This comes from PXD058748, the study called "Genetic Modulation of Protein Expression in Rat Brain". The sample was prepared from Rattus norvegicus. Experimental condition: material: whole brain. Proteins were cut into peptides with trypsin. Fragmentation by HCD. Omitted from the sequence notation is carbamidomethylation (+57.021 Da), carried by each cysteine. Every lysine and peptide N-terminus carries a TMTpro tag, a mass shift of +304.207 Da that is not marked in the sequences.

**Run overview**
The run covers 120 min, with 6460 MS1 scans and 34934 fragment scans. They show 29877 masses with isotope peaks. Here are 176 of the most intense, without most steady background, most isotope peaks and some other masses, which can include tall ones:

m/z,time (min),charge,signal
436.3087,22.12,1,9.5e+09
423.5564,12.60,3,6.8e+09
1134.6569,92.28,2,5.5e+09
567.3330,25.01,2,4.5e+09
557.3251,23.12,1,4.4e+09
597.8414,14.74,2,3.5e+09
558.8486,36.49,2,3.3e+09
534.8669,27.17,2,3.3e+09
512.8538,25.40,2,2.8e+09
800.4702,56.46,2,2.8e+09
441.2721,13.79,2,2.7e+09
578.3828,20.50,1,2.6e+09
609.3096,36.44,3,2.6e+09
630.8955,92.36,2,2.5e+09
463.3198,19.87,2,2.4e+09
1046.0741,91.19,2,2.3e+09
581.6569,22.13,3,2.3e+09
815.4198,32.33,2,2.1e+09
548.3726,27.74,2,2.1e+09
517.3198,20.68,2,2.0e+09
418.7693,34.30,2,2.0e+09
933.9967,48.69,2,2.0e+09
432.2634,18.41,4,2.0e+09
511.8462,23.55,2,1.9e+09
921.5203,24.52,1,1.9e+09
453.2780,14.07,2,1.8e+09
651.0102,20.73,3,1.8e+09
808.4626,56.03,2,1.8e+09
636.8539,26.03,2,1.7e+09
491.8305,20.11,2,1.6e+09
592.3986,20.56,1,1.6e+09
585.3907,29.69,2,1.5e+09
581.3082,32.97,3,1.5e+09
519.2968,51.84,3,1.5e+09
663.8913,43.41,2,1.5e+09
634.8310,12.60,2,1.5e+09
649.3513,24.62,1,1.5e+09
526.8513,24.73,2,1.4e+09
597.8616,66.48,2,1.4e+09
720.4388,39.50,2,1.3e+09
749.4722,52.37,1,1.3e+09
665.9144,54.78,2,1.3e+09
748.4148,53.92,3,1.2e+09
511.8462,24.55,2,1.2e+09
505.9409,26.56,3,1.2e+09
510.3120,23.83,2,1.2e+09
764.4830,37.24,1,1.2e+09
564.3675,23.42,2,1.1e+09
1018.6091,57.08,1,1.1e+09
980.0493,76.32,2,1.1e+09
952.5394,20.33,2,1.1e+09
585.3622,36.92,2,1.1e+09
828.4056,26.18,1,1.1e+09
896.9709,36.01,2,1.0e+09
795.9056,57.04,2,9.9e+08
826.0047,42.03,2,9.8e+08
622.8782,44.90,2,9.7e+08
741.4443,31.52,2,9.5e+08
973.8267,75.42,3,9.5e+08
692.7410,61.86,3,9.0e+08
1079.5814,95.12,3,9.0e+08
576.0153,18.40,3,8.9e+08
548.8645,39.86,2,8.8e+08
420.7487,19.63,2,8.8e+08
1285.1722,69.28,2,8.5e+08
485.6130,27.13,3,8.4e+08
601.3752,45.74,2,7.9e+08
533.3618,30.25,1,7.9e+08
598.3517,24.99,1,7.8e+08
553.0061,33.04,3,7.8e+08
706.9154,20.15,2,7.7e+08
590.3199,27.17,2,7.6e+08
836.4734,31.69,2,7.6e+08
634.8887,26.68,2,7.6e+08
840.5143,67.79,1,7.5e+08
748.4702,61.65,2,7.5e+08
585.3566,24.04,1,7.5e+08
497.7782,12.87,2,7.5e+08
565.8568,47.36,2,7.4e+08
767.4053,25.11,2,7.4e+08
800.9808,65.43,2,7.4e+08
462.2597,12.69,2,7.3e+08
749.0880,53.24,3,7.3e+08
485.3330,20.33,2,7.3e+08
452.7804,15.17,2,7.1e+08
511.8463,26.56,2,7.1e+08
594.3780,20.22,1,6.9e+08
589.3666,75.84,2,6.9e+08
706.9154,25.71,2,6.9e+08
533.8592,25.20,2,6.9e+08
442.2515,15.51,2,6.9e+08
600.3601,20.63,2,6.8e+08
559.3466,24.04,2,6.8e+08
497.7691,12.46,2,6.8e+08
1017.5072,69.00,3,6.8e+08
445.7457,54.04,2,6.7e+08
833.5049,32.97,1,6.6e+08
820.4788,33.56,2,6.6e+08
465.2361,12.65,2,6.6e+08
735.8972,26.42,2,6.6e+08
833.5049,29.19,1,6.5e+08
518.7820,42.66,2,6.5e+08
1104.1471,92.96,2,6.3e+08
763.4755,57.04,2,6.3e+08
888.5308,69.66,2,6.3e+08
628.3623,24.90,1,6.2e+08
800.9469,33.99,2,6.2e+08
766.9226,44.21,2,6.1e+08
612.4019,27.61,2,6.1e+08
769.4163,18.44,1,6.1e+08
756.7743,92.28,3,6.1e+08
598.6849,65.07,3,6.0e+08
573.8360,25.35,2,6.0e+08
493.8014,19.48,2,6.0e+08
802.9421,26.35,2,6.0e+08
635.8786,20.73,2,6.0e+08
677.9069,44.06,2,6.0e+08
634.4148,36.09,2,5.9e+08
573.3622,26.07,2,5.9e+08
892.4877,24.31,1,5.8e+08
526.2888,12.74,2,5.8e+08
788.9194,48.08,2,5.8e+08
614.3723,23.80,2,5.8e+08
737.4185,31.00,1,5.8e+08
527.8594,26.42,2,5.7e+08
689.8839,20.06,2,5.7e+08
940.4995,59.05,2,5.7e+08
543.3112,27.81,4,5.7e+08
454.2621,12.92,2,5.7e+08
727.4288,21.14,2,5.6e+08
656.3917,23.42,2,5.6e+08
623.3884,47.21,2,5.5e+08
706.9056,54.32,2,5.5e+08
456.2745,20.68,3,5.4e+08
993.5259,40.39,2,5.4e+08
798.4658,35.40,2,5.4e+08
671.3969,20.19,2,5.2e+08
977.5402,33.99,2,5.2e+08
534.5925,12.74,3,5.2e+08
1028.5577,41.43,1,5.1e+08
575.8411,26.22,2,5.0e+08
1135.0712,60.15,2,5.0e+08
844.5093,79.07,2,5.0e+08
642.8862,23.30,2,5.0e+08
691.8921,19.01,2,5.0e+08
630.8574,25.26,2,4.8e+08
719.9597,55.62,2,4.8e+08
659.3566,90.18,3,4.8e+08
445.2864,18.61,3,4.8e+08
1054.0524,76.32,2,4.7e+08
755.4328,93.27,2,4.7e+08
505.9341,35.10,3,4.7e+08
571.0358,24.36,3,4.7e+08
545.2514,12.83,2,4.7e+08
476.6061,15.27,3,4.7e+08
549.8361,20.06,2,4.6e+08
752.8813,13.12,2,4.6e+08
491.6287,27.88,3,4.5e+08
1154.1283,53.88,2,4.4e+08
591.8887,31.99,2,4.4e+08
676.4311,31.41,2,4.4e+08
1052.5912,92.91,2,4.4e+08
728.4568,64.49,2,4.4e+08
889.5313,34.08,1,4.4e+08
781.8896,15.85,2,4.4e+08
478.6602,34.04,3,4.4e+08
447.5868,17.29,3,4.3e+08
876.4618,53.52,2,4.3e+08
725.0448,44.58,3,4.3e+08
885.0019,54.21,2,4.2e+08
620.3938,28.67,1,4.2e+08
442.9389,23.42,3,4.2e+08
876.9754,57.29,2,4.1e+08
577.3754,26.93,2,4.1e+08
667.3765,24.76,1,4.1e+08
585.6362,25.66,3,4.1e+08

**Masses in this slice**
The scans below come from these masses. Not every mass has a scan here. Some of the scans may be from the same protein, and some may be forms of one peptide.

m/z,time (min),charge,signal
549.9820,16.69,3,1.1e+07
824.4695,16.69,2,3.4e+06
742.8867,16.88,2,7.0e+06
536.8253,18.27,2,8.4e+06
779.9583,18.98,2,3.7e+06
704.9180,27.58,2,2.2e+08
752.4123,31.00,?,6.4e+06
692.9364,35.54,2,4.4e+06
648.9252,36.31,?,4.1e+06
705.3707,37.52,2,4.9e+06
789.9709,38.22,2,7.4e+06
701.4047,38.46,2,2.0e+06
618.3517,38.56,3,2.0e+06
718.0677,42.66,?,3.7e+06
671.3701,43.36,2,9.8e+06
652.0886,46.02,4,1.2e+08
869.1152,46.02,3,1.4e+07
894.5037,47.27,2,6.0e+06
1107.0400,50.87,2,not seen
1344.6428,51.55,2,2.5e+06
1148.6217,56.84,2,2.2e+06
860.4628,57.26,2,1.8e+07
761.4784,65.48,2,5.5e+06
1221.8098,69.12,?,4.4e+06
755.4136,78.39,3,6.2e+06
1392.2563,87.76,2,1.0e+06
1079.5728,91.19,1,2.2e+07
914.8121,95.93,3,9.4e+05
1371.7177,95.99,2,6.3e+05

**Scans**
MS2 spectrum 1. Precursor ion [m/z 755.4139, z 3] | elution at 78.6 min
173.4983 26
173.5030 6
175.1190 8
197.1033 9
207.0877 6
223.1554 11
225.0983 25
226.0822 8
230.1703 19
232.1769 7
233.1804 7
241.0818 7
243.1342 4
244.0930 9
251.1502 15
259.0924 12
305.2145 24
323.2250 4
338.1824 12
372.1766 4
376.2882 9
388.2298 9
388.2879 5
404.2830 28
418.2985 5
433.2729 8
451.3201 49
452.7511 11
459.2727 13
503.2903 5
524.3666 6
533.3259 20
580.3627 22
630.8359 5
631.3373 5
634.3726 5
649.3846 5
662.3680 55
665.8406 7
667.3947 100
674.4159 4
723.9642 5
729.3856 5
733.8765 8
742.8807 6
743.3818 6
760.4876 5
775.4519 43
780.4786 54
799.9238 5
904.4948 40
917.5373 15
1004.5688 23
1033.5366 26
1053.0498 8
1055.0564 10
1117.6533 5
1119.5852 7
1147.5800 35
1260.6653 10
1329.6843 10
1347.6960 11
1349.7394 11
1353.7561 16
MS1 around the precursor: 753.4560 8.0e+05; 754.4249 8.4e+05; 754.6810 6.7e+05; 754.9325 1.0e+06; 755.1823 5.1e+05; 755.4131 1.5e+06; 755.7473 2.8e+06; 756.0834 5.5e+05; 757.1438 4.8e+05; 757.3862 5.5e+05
Top candidate: VEELEENISHLSEK - near certain, 99%
Source protein: Formin-like 2 (Fmnl2, A0ABK0LBX3)
Fragment annotation:
internal-SH-CO 197.1033
internal-SH-H2O 207.0877
internal-HL-CO 223.1554
internal-SH 225.0983
internal-EN-H2O 226.0822
internal-EE-H2O 241.0818
internal-EL 243.1342
internal-EN 244.0930
internal-HL 251.1502
internal-EE 259.0924
whole tag 305.2145
internal-ISH 338.1824
internal-EEL 372.1766
a_1 376.2882
b_1 404.2830
y_1 451.3201
y_5++ 459.2727
b_2 533.3259
y_2 580.3627
a_3 634.3726
y_3-H2O 649.3846
b_3 662.3680
y_3 667.3947
b_10-H2O++ 733.8765
b_10++ 742.8807
b_10++ M+1 743.3818
b_4 775.4519
y_4 780.4786
b_5 904.4948
y_5 917.5373
y_6 1004.5688
b_6 1033.5366
y_7 1117.6533
a_7 1119.5852
b_7 1147.5800
b_8 1260.6653
b_9-H2O 1329.6843
b_9 1347.6960

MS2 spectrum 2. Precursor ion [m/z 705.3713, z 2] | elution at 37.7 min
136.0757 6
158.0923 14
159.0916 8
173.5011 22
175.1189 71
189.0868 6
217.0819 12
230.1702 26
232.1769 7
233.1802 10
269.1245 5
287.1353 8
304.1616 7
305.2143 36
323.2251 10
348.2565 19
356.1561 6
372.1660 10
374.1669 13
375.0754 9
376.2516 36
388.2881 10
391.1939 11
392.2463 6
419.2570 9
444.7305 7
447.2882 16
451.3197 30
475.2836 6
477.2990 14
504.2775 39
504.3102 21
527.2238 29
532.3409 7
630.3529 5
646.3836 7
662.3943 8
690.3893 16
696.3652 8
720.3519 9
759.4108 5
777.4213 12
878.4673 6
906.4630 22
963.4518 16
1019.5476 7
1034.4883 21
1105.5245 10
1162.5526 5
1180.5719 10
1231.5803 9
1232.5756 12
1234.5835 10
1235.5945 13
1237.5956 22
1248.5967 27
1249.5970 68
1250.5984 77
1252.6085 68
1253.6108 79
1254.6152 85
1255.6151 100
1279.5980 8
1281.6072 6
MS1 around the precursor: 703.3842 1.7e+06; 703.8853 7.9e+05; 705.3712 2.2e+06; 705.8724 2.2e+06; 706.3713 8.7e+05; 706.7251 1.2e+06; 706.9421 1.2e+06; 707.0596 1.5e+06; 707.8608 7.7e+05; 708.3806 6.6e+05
Top candidate: AAGWSELSER - near certain, 99%
Source protein: 4a-hydroxytetrahydrobiopterin dehydratase (rCG_24178, A6KAP8)
Fragment annotation:
y_1-NH3 158.0923
W immonium 159.0916
y_1 175.1189
y_2-NH3 287.1353
y_2 304.1616
whole tag 305.2143
a_1 348.2565
y_3-NH3 374.1669
b_1 376.2516
y_3 391.1939
b_2 447.2882
y_4 504.2775
b_3 504.3102
a_4 662.3943
b_4 690.3893
p-H2O++ 696.3652
y_6 720.3519
b_5-H2O 759.4108
b_5 777.4213
a_6 878.4673
b_6 906.4630
y_8 963.4518
b_7 1019.5476
y_9 1034.4883

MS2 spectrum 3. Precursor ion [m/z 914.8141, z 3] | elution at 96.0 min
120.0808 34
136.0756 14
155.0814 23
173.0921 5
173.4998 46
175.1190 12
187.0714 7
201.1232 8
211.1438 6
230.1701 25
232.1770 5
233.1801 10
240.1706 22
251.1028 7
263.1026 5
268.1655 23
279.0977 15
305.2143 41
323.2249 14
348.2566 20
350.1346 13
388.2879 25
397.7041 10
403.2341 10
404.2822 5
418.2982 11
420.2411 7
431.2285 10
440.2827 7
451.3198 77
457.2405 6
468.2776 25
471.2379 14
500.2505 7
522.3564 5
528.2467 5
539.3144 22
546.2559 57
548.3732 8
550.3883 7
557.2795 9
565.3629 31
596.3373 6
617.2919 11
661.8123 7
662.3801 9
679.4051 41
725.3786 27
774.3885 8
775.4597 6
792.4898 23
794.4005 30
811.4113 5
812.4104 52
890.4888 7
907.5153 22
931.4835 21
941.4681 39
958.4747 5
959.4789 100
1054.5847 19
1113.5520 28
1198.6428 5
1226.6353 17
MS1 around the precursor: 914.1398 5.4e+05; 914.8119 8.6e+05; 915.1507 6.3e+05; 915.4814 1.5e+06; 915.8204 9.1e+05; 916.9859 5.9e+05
Top candidate: YAGESFPGIYDALFDINNK - near certain, 99%
Source protein: Glutamate carboxypeptidase 2 (Folh1, P70627)
Fragment annotation:
F immonium 120.0808
Y immonium 136.0756
internal-PG 155.0814
internal-GE 187.0714
internal-YD-CO 251.1028
internal-FD 263.1026
internal-PGI 268.1655
internal-YD 279.0977
whole tag 305.2143
internal-YDA 350.1346
internal-PGIY 431.2285
a_1 440.2827
y_1 451.3198
b_1 468.2776
b_2 539.3144
internal-PGIYD 546.2559
y_2 565.3629
b_3 596.3373
internal-PGIYDA 617.2919
y_3-NH3 662.3801
y_3 679.4051
b_4 725.3786
y_4-NH3 775.4597
y_4 792.4898
b_5-H2O 794.4005
b_5 812.4104
y_5-NH3 890.4888
y_5 907.5153
a_6 931.4835
b_6-H2O 941.4681
b_6 959.4789
y_6 1054.5847
b_8 1113.5520
a_9 1198.6428
b_9 1226.6353

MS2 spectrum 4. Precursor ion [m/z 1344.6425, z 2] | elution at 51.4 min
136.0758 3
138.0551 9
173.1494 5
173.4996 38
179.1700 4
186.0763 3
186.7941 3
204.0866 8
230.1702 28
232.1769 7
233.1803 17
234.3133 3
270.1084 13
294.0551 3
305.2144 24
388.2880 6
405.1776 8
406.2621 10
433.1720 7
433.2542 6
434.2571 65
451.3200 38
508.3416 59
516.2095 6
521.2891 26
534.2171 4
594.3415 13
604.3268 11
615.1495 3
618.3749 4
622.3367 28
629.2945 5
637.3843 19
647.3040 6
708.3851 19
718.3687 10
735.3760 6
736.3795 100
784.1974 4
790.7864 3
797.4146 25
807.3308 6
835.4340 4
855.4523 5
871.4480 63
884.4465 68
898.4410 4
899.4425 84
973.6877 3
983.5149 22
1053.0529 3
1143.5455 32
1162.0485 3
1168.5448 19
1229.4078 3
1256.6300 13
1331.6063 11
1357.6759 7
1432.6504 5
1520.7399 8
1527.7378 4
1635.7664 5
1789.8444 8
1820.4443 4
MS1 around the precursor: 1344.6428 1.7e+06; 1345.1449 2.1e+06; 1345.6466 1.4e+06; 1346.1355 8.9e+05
Top candidate: ESTNYPGDYTLCVSCEGK - near certain, 99%
Source protein: Tyrosine-protein kinase CSK (Csk, P32577)
Fragment annotation:
Y immonium 136.0758
internal-PGD 270.1084
whole tag 305.2144
a_1 406.2621
internal-YPGD 433.1720
b_1 434.2571
y_1 451.3200
y_2 508.3416
b_2 521.2891
internal-PGDYT 534.2171
a_3 594.3415
b_3-H2O 604.3268
b_3 622.3367
y_3 637.3843
internal-PGDYTL 647.3040
a_4 708.3851
b_4-H2O 718.3687
b_4 736.3795
y_4 797.4146
a_5 871.4480
y_5 884.4465
b_5 899.4425
y_6 983.5149
y_7 1143.5455
b_8 1168.5448
y_8 1256.6300
b_9 1331.6063
y_9 1357.6759
b_10 1432.6504
y_10 1520.7399
b_11-H2O 1527.7378
y_11 1635.7664
y_13 1789.8444

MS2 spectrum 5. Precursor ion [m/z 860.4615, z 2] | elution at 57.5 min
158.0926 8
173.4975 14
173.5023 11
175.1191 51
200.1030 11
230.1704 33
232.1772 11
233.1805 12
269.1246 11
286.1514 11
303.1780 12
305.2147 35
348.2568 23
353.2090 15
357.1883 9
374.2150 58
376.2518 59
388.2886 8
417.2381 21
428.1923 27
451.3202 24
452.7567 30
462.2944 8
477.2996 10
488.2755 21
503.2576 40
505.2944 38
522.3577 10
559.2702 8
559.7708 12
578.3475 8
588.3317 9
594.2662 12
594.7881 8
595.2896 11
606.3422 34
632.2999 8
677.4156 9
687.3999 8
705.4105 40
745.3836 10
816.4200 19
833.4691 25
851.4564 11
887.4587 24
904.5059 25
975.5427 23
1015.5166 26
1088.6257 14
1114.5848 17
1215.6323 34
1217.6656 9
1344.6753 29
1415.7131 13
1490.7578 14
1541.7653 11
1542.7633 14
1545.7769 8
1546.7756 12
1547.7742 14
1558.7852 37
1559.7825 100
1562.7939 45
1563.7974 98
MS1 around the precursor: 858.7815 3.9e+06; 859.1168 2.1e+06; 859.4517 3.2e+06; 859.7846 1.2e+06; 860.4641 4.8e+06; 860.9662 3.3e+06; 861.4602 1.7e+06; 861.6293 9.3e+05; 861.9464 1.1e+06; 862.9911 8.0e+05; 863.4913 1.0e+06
Top candidate: AETVQAALEEAQR - near certain, 99%
Source protein: Laminin subunit beta-2 (Lamb2, P15800)
Fragment annotation:
y_1-NH3 158.0926
y_1 175.1191
internal-QA 200.1030
y_2-NH3 286.1514
y_2 303.1780
whole tag 305.2147
a_1 348.2568
y_3-NH3 357.1883
y_3 374.2150
b_1 376.2518
a_2 477.2996
y_4 503.2576
b_2 505.2944
a_3 578.3475
b_3-H2O 588.3317
b_3 606.3422
y_5 632.2999
a_4 677.4156
b_4-H2O 687.3999
b_4 705.4105
y_6 745.3836
y_7 816.4200
b_5 833.4691
p-H2O++ 851.4564
y_8 887.4587
b_6 904.5059
b_7 975.5427
y_9 1015.5166
b_8 1088.6257
y_10 1114.5848
y_11 1215.6323
b_9 1217.6656
y_12 1344.6753

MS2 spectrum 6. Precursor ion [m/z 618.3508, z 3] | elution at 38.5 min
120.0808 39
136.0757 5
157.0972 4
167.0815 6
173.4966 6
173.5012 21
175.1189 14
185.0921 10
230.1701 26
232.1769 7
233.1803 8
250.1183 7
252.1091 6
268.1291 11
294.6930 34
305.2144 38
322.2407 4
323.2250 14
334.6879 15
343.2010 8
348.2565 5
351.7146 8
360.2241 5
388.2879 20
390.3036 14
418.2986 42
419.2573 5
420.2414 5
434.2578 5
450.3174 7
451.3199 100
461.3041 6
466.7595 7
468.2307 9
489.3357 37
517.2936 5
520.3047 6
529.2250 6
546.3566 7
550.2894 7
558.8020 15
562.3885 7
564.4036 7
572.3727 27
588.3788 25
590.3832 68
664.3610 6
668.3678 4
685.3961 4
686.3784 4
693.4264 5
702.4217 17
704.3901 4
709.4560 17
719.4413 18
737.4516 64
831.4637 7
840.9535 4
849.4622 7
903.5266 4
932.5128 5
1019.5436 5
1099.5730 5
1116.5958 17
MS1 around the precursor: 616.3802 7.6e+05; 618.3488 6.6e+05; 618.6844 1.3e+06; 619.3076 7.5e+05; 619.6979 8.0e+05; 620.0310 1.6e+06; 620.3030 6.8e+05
Top candidate: LATFPSTENHK - near certain, 99%
Source protein: 1,5-anhydro-D-fructose reductase (Akr1e2, Q5U1Y4)
Fragment annotation:
F immonium 120.0808
internal-PS-CO 157.0972
internal-PS-H2O 167.0815
internal-PS 185.0921
internal-NH 252.1091
y_2++ 294.6930
whole tag 305.2144
y_3-NH3++ 343.2010
y_3++ 351.7146
a_1 390.3036
b_1 418.2986
y_1 451.3199
y_5++ 466.7595
b_2 489.3357
internal-PSTEN 529.2250
y_7-NH3++ 550.2894
y_7++ 558.8020
a_3 562.3885
b_3-H2O 572.3727
y_2 588.3788
b_3 590.3832
y_3-NH3 685.3961
y_3 702.4217
a_4 709.4560
b_4-H2O 719.4413
b_4 737.4516
y_4 831.4637
b_6-H2O 903.5266
y_5 932.5128
y_6 1019.5436
y_7-NH3 1099.5730
y_7 1116.5958

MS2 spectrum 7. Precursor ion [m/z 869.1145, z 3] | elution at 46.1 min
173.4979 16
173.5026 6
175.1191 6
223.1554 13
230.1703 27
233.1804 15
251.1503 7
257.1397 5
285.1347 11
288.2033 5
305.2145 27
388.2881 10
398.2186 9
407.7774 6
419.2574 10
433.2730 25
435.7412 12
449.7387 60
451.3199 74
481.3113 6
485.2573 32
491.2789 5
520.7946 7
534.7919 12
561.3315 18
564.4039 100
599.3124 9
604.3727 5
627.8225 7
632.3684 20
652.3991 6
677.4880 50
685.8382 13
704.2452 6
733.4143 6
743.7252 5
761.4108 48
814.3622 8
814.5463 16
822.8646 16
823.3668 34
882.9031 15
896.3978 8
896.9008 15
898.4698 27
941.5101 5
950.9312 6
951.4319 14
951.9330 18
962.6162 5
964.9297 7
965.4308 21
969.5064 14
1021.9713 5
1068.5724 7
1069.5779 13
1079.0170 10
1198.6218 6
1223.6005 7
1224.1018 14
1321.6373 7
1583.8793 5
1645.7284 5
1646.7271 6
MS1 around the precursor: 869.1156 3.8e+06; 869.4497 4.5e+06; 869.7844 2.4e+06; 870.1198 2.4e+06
Top candidate: QQAEHAVEGDCDFHILK - near certain, 99%
Source protein: Alpha-2-HS-glycoprotein (Ahsg, P24090)
Fragment annotation:
internal-HI-CO 223.1554
internal-HI 251.1503
internal-FH-CO 257.1397
internal-FH 285.1347
whole tag 305.2145
internal-FHI 398.2186
y_4++ 407.7774
b_1 433.2730
b_5++ 449.7387
y_1 451.3199
y_5++ 481.3113
b_6++ 485.2573
b_7++ 534.7919
b_2 561.3315
y_2 564.4039
b_8++ 599.3124
a_3 604.3727
b_9++ 627.8225
b_3 632.3684
y_3 677.4880
a_4 733.4143
b_4 761.4108
y_4 814.5463
b_12++ 822.8646
b_13++ 896.3978
b_13++ M+1 896.9008
b_5 898.4698
a_6 941.5101
b_14++ 964.9297
b_6 969.5064
b_7 1068.5724

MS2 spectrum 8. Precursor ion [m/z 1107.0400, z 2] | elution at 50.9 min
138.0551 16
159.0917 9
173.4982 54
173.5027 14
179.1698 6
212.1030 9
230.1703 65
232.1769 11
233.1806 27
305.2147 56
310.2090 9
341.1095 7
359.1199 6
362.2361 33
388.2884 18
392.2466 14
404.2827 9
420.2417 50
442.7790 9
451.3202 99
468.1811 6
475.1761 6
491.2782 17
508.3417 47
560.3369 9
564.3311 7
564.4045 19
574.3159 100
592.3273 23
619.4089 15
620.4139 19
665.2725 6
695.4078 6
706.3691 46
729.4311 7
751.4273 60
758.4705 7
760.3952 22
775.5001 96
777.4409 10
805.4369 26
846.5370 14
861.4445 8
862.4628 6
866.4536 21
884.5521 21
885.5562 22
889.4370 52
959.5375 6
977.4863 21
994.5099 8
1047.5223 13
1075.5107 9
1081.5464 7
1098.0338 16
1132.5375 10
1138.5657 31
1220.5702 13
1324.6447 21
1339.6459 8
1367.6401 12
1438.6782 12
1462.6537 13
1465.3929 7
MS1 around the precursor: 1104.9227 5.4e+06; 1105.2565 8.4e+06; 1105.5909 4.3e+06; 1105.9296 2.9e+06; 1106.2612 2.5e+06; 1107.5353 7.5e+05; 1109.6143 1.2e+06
Top candidate: GPDWEWGSQDGGEGK - near certain, 99%
Source protein: E3 ubiquitin-protein ligase MIB2 (Mib2, Q68LP1)
Fragment annotation:
W immonium 159.0917
whole tag 305.2147
internal-DGGE 359.1199
b_1 362.2361
y_1 451.3202
y_2 508.3417
b_3 574.3159
y_5 751.4273
b_4 760.3952
a_5 861.4445
y_6 866.4536
b_5 889.4370
y_7-NH3 977.4863
y_7 994.5099
a_6 1047.5223
b_6 1075.5107
y_8 1081.5464
p-H2O++ 1098.0338
b_7 1132.5375
y_9 1138.5657
y_10 1324.6447
b_10 1462.6537

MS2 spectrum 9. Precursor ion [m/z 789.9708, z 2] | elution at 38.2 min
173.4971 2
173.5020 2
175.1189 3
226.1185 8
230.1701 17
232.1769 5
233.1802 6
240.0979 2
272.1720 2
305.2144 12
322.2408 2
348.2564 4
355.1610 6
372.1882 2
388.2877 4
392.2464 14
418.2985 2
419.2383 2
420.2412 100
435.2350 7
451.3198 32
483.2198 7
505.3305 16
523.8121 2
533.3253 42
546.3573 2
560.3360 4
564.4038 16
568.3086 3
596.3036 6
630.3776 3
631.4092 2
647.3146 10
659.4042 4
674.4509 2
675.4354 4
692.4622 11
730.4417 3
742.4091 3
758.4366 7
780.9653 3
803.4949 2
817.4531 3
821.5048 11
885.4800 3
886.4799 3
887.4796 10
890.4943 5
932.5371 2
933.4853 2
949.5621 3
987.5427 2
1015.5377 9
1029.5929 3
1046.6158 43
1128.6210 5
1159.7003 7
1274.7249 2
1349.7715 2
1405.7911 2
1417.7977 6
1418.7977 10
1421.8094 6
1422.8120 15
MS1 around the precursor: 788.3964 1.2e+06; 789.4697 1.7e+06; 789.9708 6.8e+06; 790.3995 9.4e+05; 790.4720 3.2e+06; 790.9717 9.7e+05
Top candidate: DIPQEQLK - near certain, 99%
Source protein: Hexosaminidase D (Hexd, F1LR76)
Fragment annotation:
internal-PQ 226.1185
whole tag 305.2144
internal-PQE 355.1610
a_1 392.2464
b_1 420.2412
y_1 451.3198
internal-PQEQ 483.2198
a_2 505.3305
y_6++ 523.8121
b_2 533.3253
y_2 564.4038
internal-PQEQL 596.3036
b_3 630.3776
y_3-H2O 674.4509
y_3-NH3 675.4354
y_3 692.4622
a_4 730.4417
b_4 758.4366
p-H2O++ 780.9653
y_4-H2O 803.4949
y_4 821.5048
b_5 887.4796
y_5-NH3 932.5371
y_5 949.5621
a_6 987.5427
b_6 1015.5377
y_6-NH3 1029.5929
y_6 1046.6158
b_7 1128.6210
y_7 1159.7003

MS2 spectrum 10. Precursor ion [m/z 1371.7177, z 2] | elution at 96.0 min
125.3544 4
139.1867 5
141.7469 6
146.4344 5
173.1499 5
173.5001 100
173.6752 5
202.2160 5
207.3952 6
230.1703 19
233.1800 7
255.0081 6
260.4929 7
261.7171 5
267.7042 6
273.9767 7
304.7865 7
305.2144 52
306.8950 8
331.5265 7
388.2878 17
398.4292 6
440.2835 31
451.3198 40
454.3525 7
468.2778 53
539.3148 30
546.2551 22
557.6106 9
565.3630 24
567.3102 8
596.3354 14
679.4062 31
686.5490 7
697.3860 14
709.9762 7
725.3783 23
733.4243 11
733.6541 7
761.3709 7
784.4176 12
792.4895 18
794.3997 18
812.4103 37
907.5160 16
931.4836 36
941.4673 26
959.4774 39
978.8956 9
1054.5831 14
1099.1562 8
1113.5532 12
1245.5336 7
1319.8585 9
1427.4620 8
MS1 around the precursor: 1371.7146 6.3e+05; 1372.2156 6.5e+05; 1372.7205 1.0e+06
Same neutral mass as scan 3, in a different charge state and at about the same time. Recurring here: scan 3's b_6, b_8, y_1, y_2, y_3, y_4, y_5 and y_6.
Top candidate: YAGESFPGIYDALFDINNK - near certain, 99%
Source protein: Glutamate carboxypeptidase 2 (Folh1, P70627)
Fragment annotation:
whole tag 305.2144
a_1 440.2835
y_1 451.3198
b_1 468.2778
b_2 539.3148
internal-PGIYD 546.2551
y_2 565.3630
b_3 596.3354
y_3 679.4062
a_4 697.3860
b_4 725.3783
a_5 784.4176
y_4 792.4895
b_5-H2O 794.3997
b_5 812.4103
y_5 907.5160
a_6 931.4836
b_6-H2O 941.4673
b_6 959.4774
y_6 1054.5831
b_8 1113.5532

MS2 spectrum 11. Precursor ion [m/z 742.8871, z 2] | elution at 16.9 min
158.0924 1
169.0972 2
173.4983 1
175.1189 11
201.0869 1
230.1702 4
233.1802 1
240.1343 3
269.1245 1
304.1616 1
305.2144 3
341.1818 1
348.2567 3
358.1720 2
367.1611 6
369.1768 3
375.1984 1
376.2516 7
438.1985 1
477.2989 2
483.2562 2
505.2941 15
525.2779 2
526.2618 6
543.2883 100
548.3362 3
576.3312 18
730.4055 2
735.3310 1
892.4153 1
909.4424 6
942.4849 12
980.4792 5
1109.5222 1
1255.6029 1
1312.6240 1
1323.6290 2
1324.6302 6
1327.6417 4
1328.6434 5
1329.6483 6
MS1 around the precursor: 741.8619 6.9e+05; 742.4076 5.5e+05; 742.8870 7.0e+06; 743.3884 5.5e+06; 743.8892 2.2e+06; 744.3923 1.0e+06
Top candidate: AEAPGPDPAAER - near certain, 99%
Source protein: Anoctamin (Ano8, A0A8I6GCQ3)
Fragment annotation:
y_1-NH3 158.0924
internal-AP 169.0972
y_1 175.1189
internal-EA 201.0869
internal-PAA 240.1343
y_2 304.1616
whole tag 305.2144
a_1 348.2567
y_3-NH3 358.1720
internal-PGPD 367.1611
internal-PAAE 369.1768
y_3 375.1984
b_1 376.2516
a_2 477.2989
b_2 505.2941
y_5-H2O 525.2779
y_5-NH3 526.2618
y_5 543.2883
a_3 548.3362
b_3 576.3312
b_5 730.4055
y_9-NH3 892.4153
y_9 909.4424
b_7 942.4849
y_10 980.4792
y_11 1109.5222

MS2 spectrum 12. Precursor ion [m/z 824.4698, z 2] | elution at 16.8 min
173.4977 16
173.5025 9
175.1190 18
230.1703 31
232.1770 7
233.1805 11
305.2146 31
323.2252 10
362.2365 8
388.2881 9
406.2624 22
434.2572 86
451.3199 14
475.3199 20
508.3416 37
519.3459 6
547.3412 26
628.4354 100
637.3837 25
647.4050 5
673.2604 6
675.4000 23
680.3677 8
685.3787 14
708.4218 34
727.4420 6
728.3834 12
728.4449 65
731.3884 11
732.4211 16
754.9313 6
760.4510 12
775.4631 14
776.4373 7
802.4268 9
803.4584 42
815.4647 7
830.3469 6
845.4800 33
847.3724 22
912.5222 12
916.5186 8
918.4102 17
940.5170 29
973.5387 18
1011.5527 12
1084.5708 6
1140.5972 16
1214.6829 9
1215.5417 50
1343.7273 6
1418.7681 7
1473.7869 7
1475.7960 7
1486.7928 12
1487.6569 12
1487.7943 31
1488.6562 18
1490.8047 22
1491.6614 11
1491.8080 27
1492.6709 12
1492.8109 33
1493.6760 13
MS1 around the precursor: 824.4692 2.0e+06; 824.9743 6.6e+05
Top candidate: ELQGAHAEGK - near certain, 99%
Source protein: Phosphoprotein associated with glycosphingolipid-enriched microdomains 1 (Pag1, Q9JM80)
Fragment annotation:
whole tag 305.2146
a_1 406.2624
b_1 434.2572
y_1 451.3199
y_2 508.3416
a_2 519.3459
b_2 547.3412
y_3 637.3837
a_3 647.4050
b_3 675.4000
y_4 708.4218
b_4 732.4211
a_5 775.4631
b_5 803.4584
p-H2O++ 815.4647
y_5 845.4800
a_6 912.5222
y_6 916.5186
b_6 940.5170
y_7 973.5387
b_7 1011.5527
y_8-NH3 1084.5708
b_8 1140.5972
y_9 1214.6829

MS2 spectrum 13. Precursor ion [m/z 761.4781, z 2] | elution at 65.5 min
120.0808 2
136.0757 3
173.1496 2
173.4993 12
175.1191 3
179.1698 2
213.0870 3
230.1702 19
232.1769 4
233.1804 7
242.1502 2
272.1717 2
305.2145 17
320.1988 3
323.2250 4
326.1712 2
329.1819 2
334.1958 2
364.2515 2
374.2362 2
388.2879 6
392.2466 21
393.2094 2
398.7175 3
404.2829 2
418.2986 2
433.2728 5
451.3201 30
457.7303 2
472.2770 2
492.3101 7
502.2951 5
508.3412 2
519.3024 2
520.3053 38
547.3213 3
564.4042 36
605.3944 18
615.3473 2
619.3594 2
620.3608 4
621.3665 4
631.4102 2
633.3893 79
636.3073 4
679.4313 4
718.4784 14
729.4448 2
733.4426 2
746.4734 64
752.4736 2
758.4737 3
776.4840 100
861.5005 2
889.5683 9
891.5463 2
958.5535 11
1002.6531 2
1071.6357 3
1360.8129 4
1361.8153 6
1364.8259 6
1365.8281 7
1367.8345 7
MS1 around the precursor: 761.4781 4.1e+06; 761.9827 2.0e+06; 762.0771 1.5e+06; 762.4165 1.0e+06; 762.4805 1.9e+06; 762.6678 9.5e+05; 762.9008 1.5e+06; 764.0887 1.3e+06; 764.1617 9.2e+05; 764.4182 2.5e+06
Top candidate: SQLIPDLK - near certain, 99%
Source protein: 4a-hydroxytetrahydrobiopterin dehydratase (rCG_24178, A6KAP8)
Fragment annotation:
internal-PD 213.0870
internal-QL 242.1502
whole tag 305.2145
internal-IPD 326.1712
a_1 364.2515
b_1 392.2466
y_1 451.3201
a_2 492.3101
b_2-H2O 502.2951
b_2 520.3053
y_2 564.4042
a_3 605.3944
b_3 633.3893
y_3 679.4313
a_4 718.4784
b_4-NH3 729.4448
b_4 746.4734
p-H2O++ 752.4736
y_4-H2O 758.4737
y_4 776.4840
y_5 889.5683
b_6 958.5535
y_6 1002.6531
b_7 1071.6357

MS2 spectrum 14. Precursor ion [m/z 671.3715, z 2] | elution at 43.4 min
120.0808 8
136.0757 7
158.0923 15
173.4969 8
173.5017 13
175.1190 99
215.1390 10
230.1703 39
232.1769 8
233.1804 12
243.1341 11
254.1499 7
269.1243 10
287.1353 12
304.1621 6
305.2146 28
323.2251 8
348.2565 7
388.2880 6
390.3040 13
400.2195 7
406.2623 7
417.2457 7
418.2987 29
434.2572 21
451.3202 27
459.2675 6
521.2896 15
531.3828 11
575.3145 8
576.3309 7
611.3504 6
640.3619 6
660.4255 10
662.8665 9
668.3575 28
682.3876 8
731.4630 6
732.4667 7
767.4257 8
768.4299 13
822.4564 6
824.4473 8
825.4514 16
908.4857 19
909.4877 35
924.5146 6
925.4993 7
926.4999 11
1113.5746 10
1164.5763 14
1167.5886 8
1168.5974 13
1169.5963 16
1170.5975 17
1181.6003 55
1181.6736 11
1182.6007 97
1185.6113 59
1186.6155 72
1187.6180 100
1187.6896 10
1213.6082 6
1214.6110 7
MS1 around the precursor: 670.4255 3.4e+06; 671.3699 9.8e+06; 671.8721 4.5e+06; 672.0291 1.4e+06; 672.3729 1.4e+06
Top candidate: ESFVGTLER - near certain, 99%
Source protein: Dual serine/threonine and tyrosine protein kinase (Dstyk, Q6XUX2)
Fragment annotation:
F immonium 120.0808
y_1-NH3 158.0923
y_1 175.1190
y_2-NH3 287.1353
y_2 304.1621
whole tag 305.2146
y_3-NH3 400.2195
a_1 406.2623
y_3 417.2457
b_1 434.2572
b_2 521.2896
y_5 575.3145
a_3 640.3619
b_3 668.3575
b_4 767.4257
b_5 824.4473
y_8 908.4857
b_6 925.4993

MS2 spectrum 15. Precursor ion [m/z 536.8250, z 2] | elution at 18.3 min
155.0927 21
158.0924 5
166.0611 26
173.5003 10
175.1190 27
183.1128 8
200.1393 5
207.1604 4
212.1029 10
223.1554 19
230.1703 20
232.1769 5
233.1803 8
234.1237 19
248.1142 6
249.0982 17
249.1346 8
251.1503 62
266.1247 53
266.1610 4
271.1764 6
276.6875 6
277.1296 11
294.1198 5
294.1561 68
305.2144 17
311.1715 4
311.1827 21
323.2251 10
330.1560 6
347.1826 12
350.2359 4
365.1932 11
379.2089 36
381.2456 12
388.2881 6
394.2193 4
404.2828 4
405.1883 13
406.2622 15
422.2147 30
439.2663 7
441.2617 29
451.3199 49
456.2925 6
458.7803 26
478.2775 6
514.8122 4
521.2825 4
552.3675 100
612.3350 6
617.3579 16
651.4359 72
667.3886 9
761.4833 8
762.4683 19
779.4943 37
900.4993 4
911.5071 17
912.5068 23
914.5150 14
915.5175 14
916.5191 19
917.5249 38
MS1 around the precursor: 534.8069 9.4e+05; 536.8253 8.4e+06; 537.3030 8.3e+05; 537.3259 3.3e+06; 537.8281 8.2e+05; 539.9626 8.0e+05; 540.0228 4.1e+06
Top candidate: no confident match

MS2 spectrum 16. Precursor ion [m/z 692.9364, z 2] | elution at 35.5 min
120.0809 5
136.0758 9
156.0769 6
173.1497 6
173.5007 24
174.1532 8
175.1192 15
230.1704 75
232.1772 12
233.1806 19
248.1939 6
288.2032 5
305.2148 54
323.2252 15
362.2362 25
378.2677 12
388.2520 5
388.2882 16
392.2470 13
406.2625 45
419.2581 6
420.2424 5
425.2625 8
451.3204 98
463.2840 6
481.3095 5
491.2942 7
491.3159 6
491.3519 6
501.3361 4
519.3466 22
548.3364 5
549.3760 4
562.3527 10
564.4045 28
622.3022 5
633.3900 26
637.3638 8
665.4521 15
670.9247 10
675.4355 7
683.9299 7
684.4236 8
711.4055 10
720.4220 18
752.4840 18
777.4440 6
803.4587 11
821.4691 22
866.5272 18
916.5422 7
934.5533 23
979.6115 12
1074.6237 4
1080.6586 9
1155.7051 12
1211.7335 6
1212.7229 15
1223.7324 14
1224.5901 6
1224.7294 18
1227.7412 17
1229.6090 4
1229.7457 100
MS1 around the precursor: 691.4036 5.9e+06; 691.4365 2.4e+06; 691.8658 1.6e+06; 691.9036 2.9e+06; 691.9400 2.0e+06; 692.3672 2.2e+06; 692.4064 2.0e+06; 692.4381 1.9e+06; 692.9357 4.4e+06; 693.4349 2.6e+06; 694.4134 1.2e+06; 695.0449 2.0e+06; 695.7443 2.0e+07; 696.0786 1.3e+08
Top candidate: TLNSTLK - toss-up, 50% / TINSTLK - toss-up, 50%
Mass alone cannot separate the I and L versions.
Source protein: Interactor protein for cytohesin exchange factors 1 (Ipcef1, Q80VL0)
Fragment annotation (first sequence):
whole tag 305.2148
a_1 378.2677
b_1 406.2625
y_1 451.3204
a_2 491.3519
b_2-H2O 501.3361
b_2 519.3466
y_2 564.4045
b_3 633.3900
y_3 665.4521
p-H2O++ 683.9299
p-NH3++ 684.4236
b_4 720.4220
y_4 752.4840
b_5-H2O 803.4587
b_5 821.4691
y_5 866.5272
b_6-H2O 916.5422
b_6 934.5533
y_6 979.6115

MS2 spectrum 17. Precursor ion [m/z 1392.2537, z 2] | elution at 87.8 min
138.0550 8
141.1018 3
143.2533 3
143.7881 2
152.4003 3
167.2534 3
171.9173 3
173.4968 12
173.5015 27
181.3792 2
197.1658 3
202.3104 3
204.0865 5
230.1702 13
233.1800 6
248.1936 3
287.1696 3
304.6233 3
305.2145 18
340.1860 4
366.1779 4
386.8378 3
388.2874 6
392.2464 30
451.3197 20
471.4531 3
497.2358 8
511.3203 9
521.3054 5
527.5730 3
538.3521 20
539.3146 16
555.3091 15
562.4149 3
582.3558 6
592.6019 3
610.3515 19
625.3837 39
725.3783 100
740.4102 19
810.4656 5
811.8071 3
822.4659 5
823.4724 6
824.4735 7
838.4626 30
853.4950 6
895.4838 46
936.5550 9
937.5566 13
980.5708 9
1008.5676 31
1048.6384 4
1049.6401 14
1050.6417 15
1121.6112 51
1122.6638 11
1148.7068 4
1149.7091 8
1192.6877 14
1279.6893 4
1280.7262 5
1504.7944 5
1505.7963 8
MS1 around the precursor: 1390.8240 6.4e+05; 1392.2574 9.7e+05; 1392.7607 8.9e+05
Top candidate: SFADIGILASPQSAPGNLDSSK - near certain, 99%
Source protein: Anion exchange protein (Slc4a7, A0A0K0WYI6)
Fragment annotation:
whole tag 305.2145
b_1 392.2464
y_1 451.3197
internal-PGNLD 497.2358
a_2 511.3203
b_2-H2O 521.3054
y_2 538.3521
b_2 539.3146
a_3 582.3558
b_3 610.3515
y_3 625.3837
b_4 725.3783
y_4 740.4102
a_5 810.4656
b_5 838.4626
y_5 853.4950
b_6 895.4838
a_7 980.5708
b_7 1008.5676
y_8 1121.6112
b_9 1192.6877
y_10 1279.6893
y_12 1504.7944
y_12 M+1 1505.7963

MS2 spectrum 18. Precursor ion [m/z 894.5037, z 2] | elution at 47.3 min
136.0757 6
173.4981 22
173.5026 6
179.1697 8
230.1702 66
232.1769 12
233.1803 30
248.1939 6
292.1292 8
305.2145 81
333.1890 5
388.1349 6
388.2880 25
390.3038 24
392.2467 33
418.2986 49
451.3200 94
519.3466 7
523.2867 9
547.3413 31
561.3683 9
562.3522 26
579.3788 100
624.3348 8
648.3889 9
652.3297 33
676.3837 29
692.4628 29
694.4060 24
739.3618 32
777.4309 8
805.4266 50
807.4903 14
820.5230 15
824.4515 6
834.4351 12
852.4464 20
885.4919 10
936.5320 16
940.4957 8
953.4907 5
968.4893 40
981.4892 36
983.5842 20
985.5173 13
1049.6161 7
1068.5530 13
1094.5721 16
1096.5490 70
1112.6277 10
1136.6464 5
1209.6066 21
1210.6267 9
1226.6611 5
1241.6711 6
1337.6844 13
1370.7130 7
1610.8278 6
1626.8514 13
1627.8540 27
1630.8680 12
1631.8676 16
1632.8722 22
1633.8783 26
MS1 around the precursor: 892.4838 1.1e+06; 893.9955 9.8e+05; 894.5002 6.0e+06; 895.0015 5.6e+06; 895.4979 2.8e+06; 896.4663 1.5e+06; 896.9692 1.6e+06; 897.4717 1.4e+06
Top candidate: LEEEYQIQK - near certain, 99%
Source protein: ATP synthase mitochondrial F1 complex assembly factor 2 (Atpaf2, A0ABK0LH14)
Fragment annotation:
Y immonium 136.0757
internal-YQ 292.1292
whole tag 305.2145
internal-EEE 388.1349
a_1 390.3038
b_1 418.2986
y_1 451.3200
a_2 519.3466
b_2 547.3413
y_2-H2O 561.3683
y_2-NH3 562.3522
y_2 579.3788
a_3 648.3889
b_3 676.3837
y_3 692.4628
a_4 777.4309
b_4 805.4266
y_4 820.5230
p-H2O++ 885.4919
a_5 940.4957
b_5 968.4893
y_5 983.5842
a_6 1068.5530
b_6 1096.5490
y_6 1112.6277
y_7 1241.6711
b_8 1337.6844
y_8 1370.7130
Another precursor seems to contribute: SMESIEIDQK, 2+, precursor 894.49. Ions: b_2 523.2867, b_3 652.3297, y_3 694.4060, b_4 739.3618, y_4 807.4903, b_5 852.4464, y_5 936.5320, b_6 981.4892, y_6 1049.6161, b_7 1094.5721, y_7 1136.6464, b_8 1209.6066

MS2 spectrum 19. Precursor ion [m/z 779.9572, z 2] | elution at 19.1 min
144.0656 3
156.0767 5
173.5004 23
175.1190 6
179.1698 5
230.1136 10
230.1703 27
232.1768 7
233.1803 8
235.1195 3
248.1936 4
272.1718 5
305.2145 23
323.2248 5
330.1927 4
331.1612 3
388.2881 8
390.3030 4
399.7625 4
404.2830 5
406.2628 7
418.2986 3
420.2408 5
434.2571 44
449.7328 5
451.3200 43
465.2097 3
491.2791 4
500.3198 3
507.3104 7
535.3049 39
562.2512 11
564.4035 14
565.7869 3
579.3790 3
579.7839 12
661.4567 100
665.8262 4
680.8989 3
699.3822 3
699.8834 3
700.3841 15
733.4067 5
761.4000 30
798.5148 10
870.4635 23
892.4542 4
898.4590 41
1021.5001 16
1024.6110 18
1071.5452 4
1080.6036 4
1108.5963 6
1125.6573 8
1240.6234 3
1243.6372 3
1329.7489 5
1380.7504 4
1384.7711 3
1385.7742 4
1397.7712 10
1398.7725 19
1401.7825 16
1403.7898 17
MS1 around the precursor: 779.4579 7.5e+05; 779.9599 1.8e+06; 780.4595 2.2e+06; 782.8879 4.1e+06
Top candidate: ETPEHPLK - near certain, 98%
Source protein: Cell cycle and apoptosis regulator 2 (Ccar2, F1LM55)
Fragment annotation:
internal-HP 235.1195
whole tag 305.2145
y_4++ 399.7625
a_1 406.2628
b_1 434.2571
b_5++ 449.7328
y_1 451.3200
internal-TPEH 465.2097
a_2 507.3104
b_2 535.3049
y_2 564.4035
y_3 661.4567
a_4 733.4067
b_4 761.4000
y_4 798.5148
a_5 870.4635
b_5 898.4590
y_6 1024.6110
a_7 1080.6036
b_7 1108.5963
y_7 1125.6573

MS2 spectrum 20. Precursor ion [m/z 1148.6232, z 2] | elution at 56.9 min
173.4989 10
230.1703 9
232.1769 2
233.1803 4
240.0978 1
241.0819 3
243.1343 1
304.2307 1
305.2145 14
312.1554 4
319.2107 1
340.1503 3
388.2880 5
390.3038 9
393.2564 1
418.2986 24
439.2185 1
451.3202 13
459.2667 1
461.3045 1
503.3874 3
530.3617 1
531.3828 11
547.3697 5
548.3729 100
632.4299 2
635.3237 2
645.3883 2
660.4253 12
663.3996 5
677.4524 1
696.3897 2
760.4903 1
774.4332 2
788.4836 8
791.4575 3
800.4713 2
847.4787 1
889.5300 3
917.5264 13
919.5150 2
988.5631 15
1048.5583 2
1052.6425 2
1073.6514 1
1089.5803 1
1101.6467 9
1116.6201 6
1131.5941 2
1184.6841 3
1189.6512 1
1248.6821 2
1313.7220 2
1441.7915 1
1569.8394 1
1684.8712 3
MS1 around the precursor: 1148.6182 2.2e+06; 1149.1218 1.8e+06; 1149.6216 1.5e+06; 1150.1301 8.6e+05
Top candidate: LLEQEALM[+15.9949]EQQDPK - near certain, 99%
Source protein: Formin-like 2 (Fmnl2, A0ABK0LBX3)
Fragment annotation:
internal-LE 243.1343
whole tag 305.2145
a_1 390.3038
b_1 418.2986
y_1 451.3202
a_2 503.3874
y_2-H2O 530.3617
b_2 531.3828
y_2 548.3729
a_3 632.4299
y_3-H2O 645.3883
b_3 660.4253
y_3 663.3996
a_4 760.4903
y_4-NH3 774.4332
b_4 788.4836
y_4 791.4575
a_5 889.5300
b_5 917.5264
y_5 919.5150
b_6 988.5631
y_6 1048.5583
a_7 1073.6514
b_7 1101.6467
p-CH4SO++ 1116.6201
y_7-CH4SO 1131.5941
b_8-CH4SO 1184.6841
b_8 1248.6821
b_9-CH4SO 1313.7220
b_10-CH4SO 1441.7915
b_11-CH4SO 1569.8394
b_12-CH4SO 1684.8712

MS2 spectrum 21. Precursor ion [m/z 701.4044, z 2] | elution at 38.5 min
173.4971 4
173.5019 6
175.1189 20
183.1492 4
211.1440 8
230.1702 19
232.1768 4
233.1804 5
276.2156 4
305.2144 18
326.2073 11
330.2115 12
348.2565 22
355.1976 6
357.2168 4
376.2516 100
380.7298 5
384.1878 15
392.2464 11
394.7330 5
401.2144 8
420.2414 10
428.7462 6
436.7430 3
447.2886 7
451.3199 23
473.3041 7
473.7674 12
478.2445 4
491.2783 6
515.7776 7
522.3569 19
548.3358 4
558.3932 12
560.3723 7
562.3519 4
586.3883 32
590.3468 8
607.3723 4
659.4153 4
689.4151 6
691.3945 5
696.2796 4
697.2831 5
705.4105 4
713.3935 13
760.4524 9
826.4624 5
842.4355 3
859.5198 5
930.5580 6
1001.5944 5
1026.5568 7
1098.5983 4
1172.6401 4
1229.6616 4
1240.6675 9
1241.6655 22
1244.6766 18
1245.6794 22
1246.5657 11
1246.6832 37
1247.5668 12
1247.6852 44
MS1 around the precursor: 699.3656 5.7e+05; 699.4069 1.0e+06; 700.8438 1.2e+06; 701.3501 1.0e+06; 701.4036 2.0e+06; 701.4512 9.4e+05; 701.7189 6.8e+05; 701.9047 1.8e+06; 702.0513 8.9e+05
Top candidate: AALEAVAAPER - near certain, 99%
Source protein: RING-type E3 ubiquitin transferase (Zfp598, D3ZR64)
Fragment annotation:
y_1 175.1189
whole tag 305.2144
a_1 348.2565
b_1 376.2516
y_3-NH3 384.1878
y_3 401.2144
b_2 447.2886
b_3 560.3723
b_4 689.4151
y_7 713.3935
b_5 760.4524
y_8 842.4355
b_6 859.5198
b_7 930.5580
b_8 1001.5944
y_10 1026.5568

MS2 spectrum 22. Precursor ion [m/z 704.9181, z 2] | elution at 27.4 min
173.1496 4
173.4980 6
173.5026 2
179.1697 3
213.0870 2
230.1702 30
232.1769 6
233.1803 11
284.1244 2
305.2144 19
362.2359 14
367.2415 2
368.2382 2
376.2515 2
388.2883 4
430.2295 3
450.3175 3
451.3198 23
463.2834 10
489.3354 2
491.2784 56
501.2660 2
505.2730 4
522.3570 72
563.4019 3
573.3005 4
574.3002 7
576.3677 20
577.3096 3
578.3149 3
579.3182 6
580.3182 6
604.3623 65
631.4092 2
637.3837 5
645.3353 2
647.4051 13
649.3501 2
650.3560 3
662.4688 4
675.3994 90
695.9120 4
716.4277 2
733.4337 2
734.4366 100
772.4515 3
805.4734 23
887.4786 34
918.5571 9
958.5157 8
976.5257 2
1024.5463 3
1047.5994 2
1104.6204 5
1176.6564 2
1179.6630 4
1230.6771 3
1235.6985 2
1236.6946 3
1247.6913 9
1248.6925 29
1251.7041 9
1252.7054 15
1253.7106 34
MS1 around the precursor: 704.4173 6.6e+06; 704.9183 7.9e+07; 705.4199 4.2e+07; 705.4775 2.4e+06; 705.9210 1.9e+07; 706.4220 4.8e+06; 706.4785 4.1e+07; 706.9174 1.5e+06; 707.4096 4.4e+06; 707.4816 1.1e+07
Top candidate: GELAPDAK - near certain, 99%
Source protein: Galectin-1 (Lgals1, P11762)
Fragment annotation:
internal-PD 213.0870
internal-APD 284.1244
whole tag 305.2144
b_1 362.2359
y_1 451.3198
a_2 463.2834
b_2 491.2784
y_2 522.3570
a_3 576.3677
b_3 604.3623
y_3 637.3837
a_4 647.4051
b_4 675.3994
p-H2O++ 695.9120
y_4-H2O 716.4277
y_4 734.4366
b_5 772.4515
y_5 805.4734
b_6 887.4786
y_6 918.5571
b_7 958.5157
y_7 1047.5994

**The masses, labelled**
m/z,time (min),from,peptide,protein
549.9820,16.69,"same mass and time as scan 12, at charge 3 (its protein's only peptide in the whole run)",ELQGAHAEGK,Pag1 (rests on one peptide)
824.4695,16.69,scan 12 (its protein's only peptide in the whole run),ELQGAHAEGK,Pag1 (rests on one peptide)
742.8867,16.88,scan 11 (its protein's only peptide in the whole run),AEAPGPDPAAER,Ano8 (rests on one peptide)
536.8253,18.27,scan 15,no label,-
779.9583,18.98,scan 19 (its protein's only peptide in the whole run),ETPEHPLK,Ccar2 (rests on one peptide)
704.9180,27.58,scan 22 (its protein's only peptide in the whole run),GELAPDAK,Lgals1 (rests on one peptide)
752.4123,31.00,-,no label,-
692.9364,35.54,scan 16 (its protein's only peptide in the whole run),TLNSTLK (I or L uncertain),Ipcef1 (rests on one peptide)
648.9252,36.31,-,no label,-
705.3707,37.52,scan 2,AAGWSELSER,4a-hydroxytetrahydrobiopterin dehydratase (A6KAP8)
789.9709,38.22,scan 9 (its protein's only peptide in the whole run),DIPQEQLK,Hexd (rests on one peptide)
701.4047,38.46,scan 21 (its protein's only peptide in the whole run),AALEAVAAPER,Zfp598 (rests on one peptide)
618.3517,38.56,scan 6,LATFPSTENHK,Akr1e2
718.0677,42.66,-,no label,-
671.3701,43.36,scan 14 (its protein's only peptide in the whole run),ESFVGTLER,Dstyk (rests on one peptide)
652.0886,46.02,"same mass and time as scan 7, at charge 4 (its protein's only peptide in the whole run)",QQAEHAVEGDCDFHILK,Ahsg (rests on one peptide)
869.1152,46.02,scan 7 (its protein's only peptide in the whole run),QQAEHAVEGDCDFHILK,Ahsg (rests on one peptide)
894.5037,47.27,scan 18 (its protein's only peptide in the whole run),LEEEYQIQK,Atpaf2 (rests on one peptide)
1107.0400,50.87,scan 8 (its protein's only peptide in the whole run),GPDWEWGSQDGGEGK,Mib2 (rests on one peptide)
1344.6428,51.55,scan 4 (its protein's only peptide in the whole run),ESTNYPGDYTLCVSCEGK,Csk (rests on one peptide)
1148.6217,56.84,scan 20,LLEQEALM[+15.9949]EQQDPK,Fmnl2
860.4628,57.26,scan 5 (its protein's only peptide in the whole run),AETVQAALEEAQR,Lamb2 (rests on one peptide)
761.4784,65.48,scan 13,SQLIPDLK,4a-hydroxytetrahydrobiopterin dehydratase (A6KAP8)
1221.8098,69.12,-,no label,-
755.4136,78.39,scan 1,VEELEENISHLSEK,Fmnl2
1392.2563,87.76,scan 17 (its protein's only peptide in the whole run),SFADIGILASPQSAPGNLDSSK,Slc4a7 (rests on one peptide)
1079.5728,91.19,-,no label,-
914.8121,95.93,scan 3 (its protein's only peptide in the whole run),YAGESFPGIYDALFDINNK,Folh1 (rests on one peptide)
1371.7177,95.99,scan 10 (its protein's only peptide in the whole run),YAGESFPGIYDALFDINNK,Folh1 (rests on one peptide)

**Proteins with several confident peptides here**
- Scans 1 and 20: 2 peptides of Formin-like 2 (Fmnl2, A0ABK0LBX3). These scans cover residues 395-408 and 1008-1021 of its 1098 residues.
- Scans 2 and 13: 2 peptides of 4a-hydroxytetrahydrobiopterin dehydratase (rCG_24178, A6KAP8). These scans cover residues 14-31 of its 103 residues.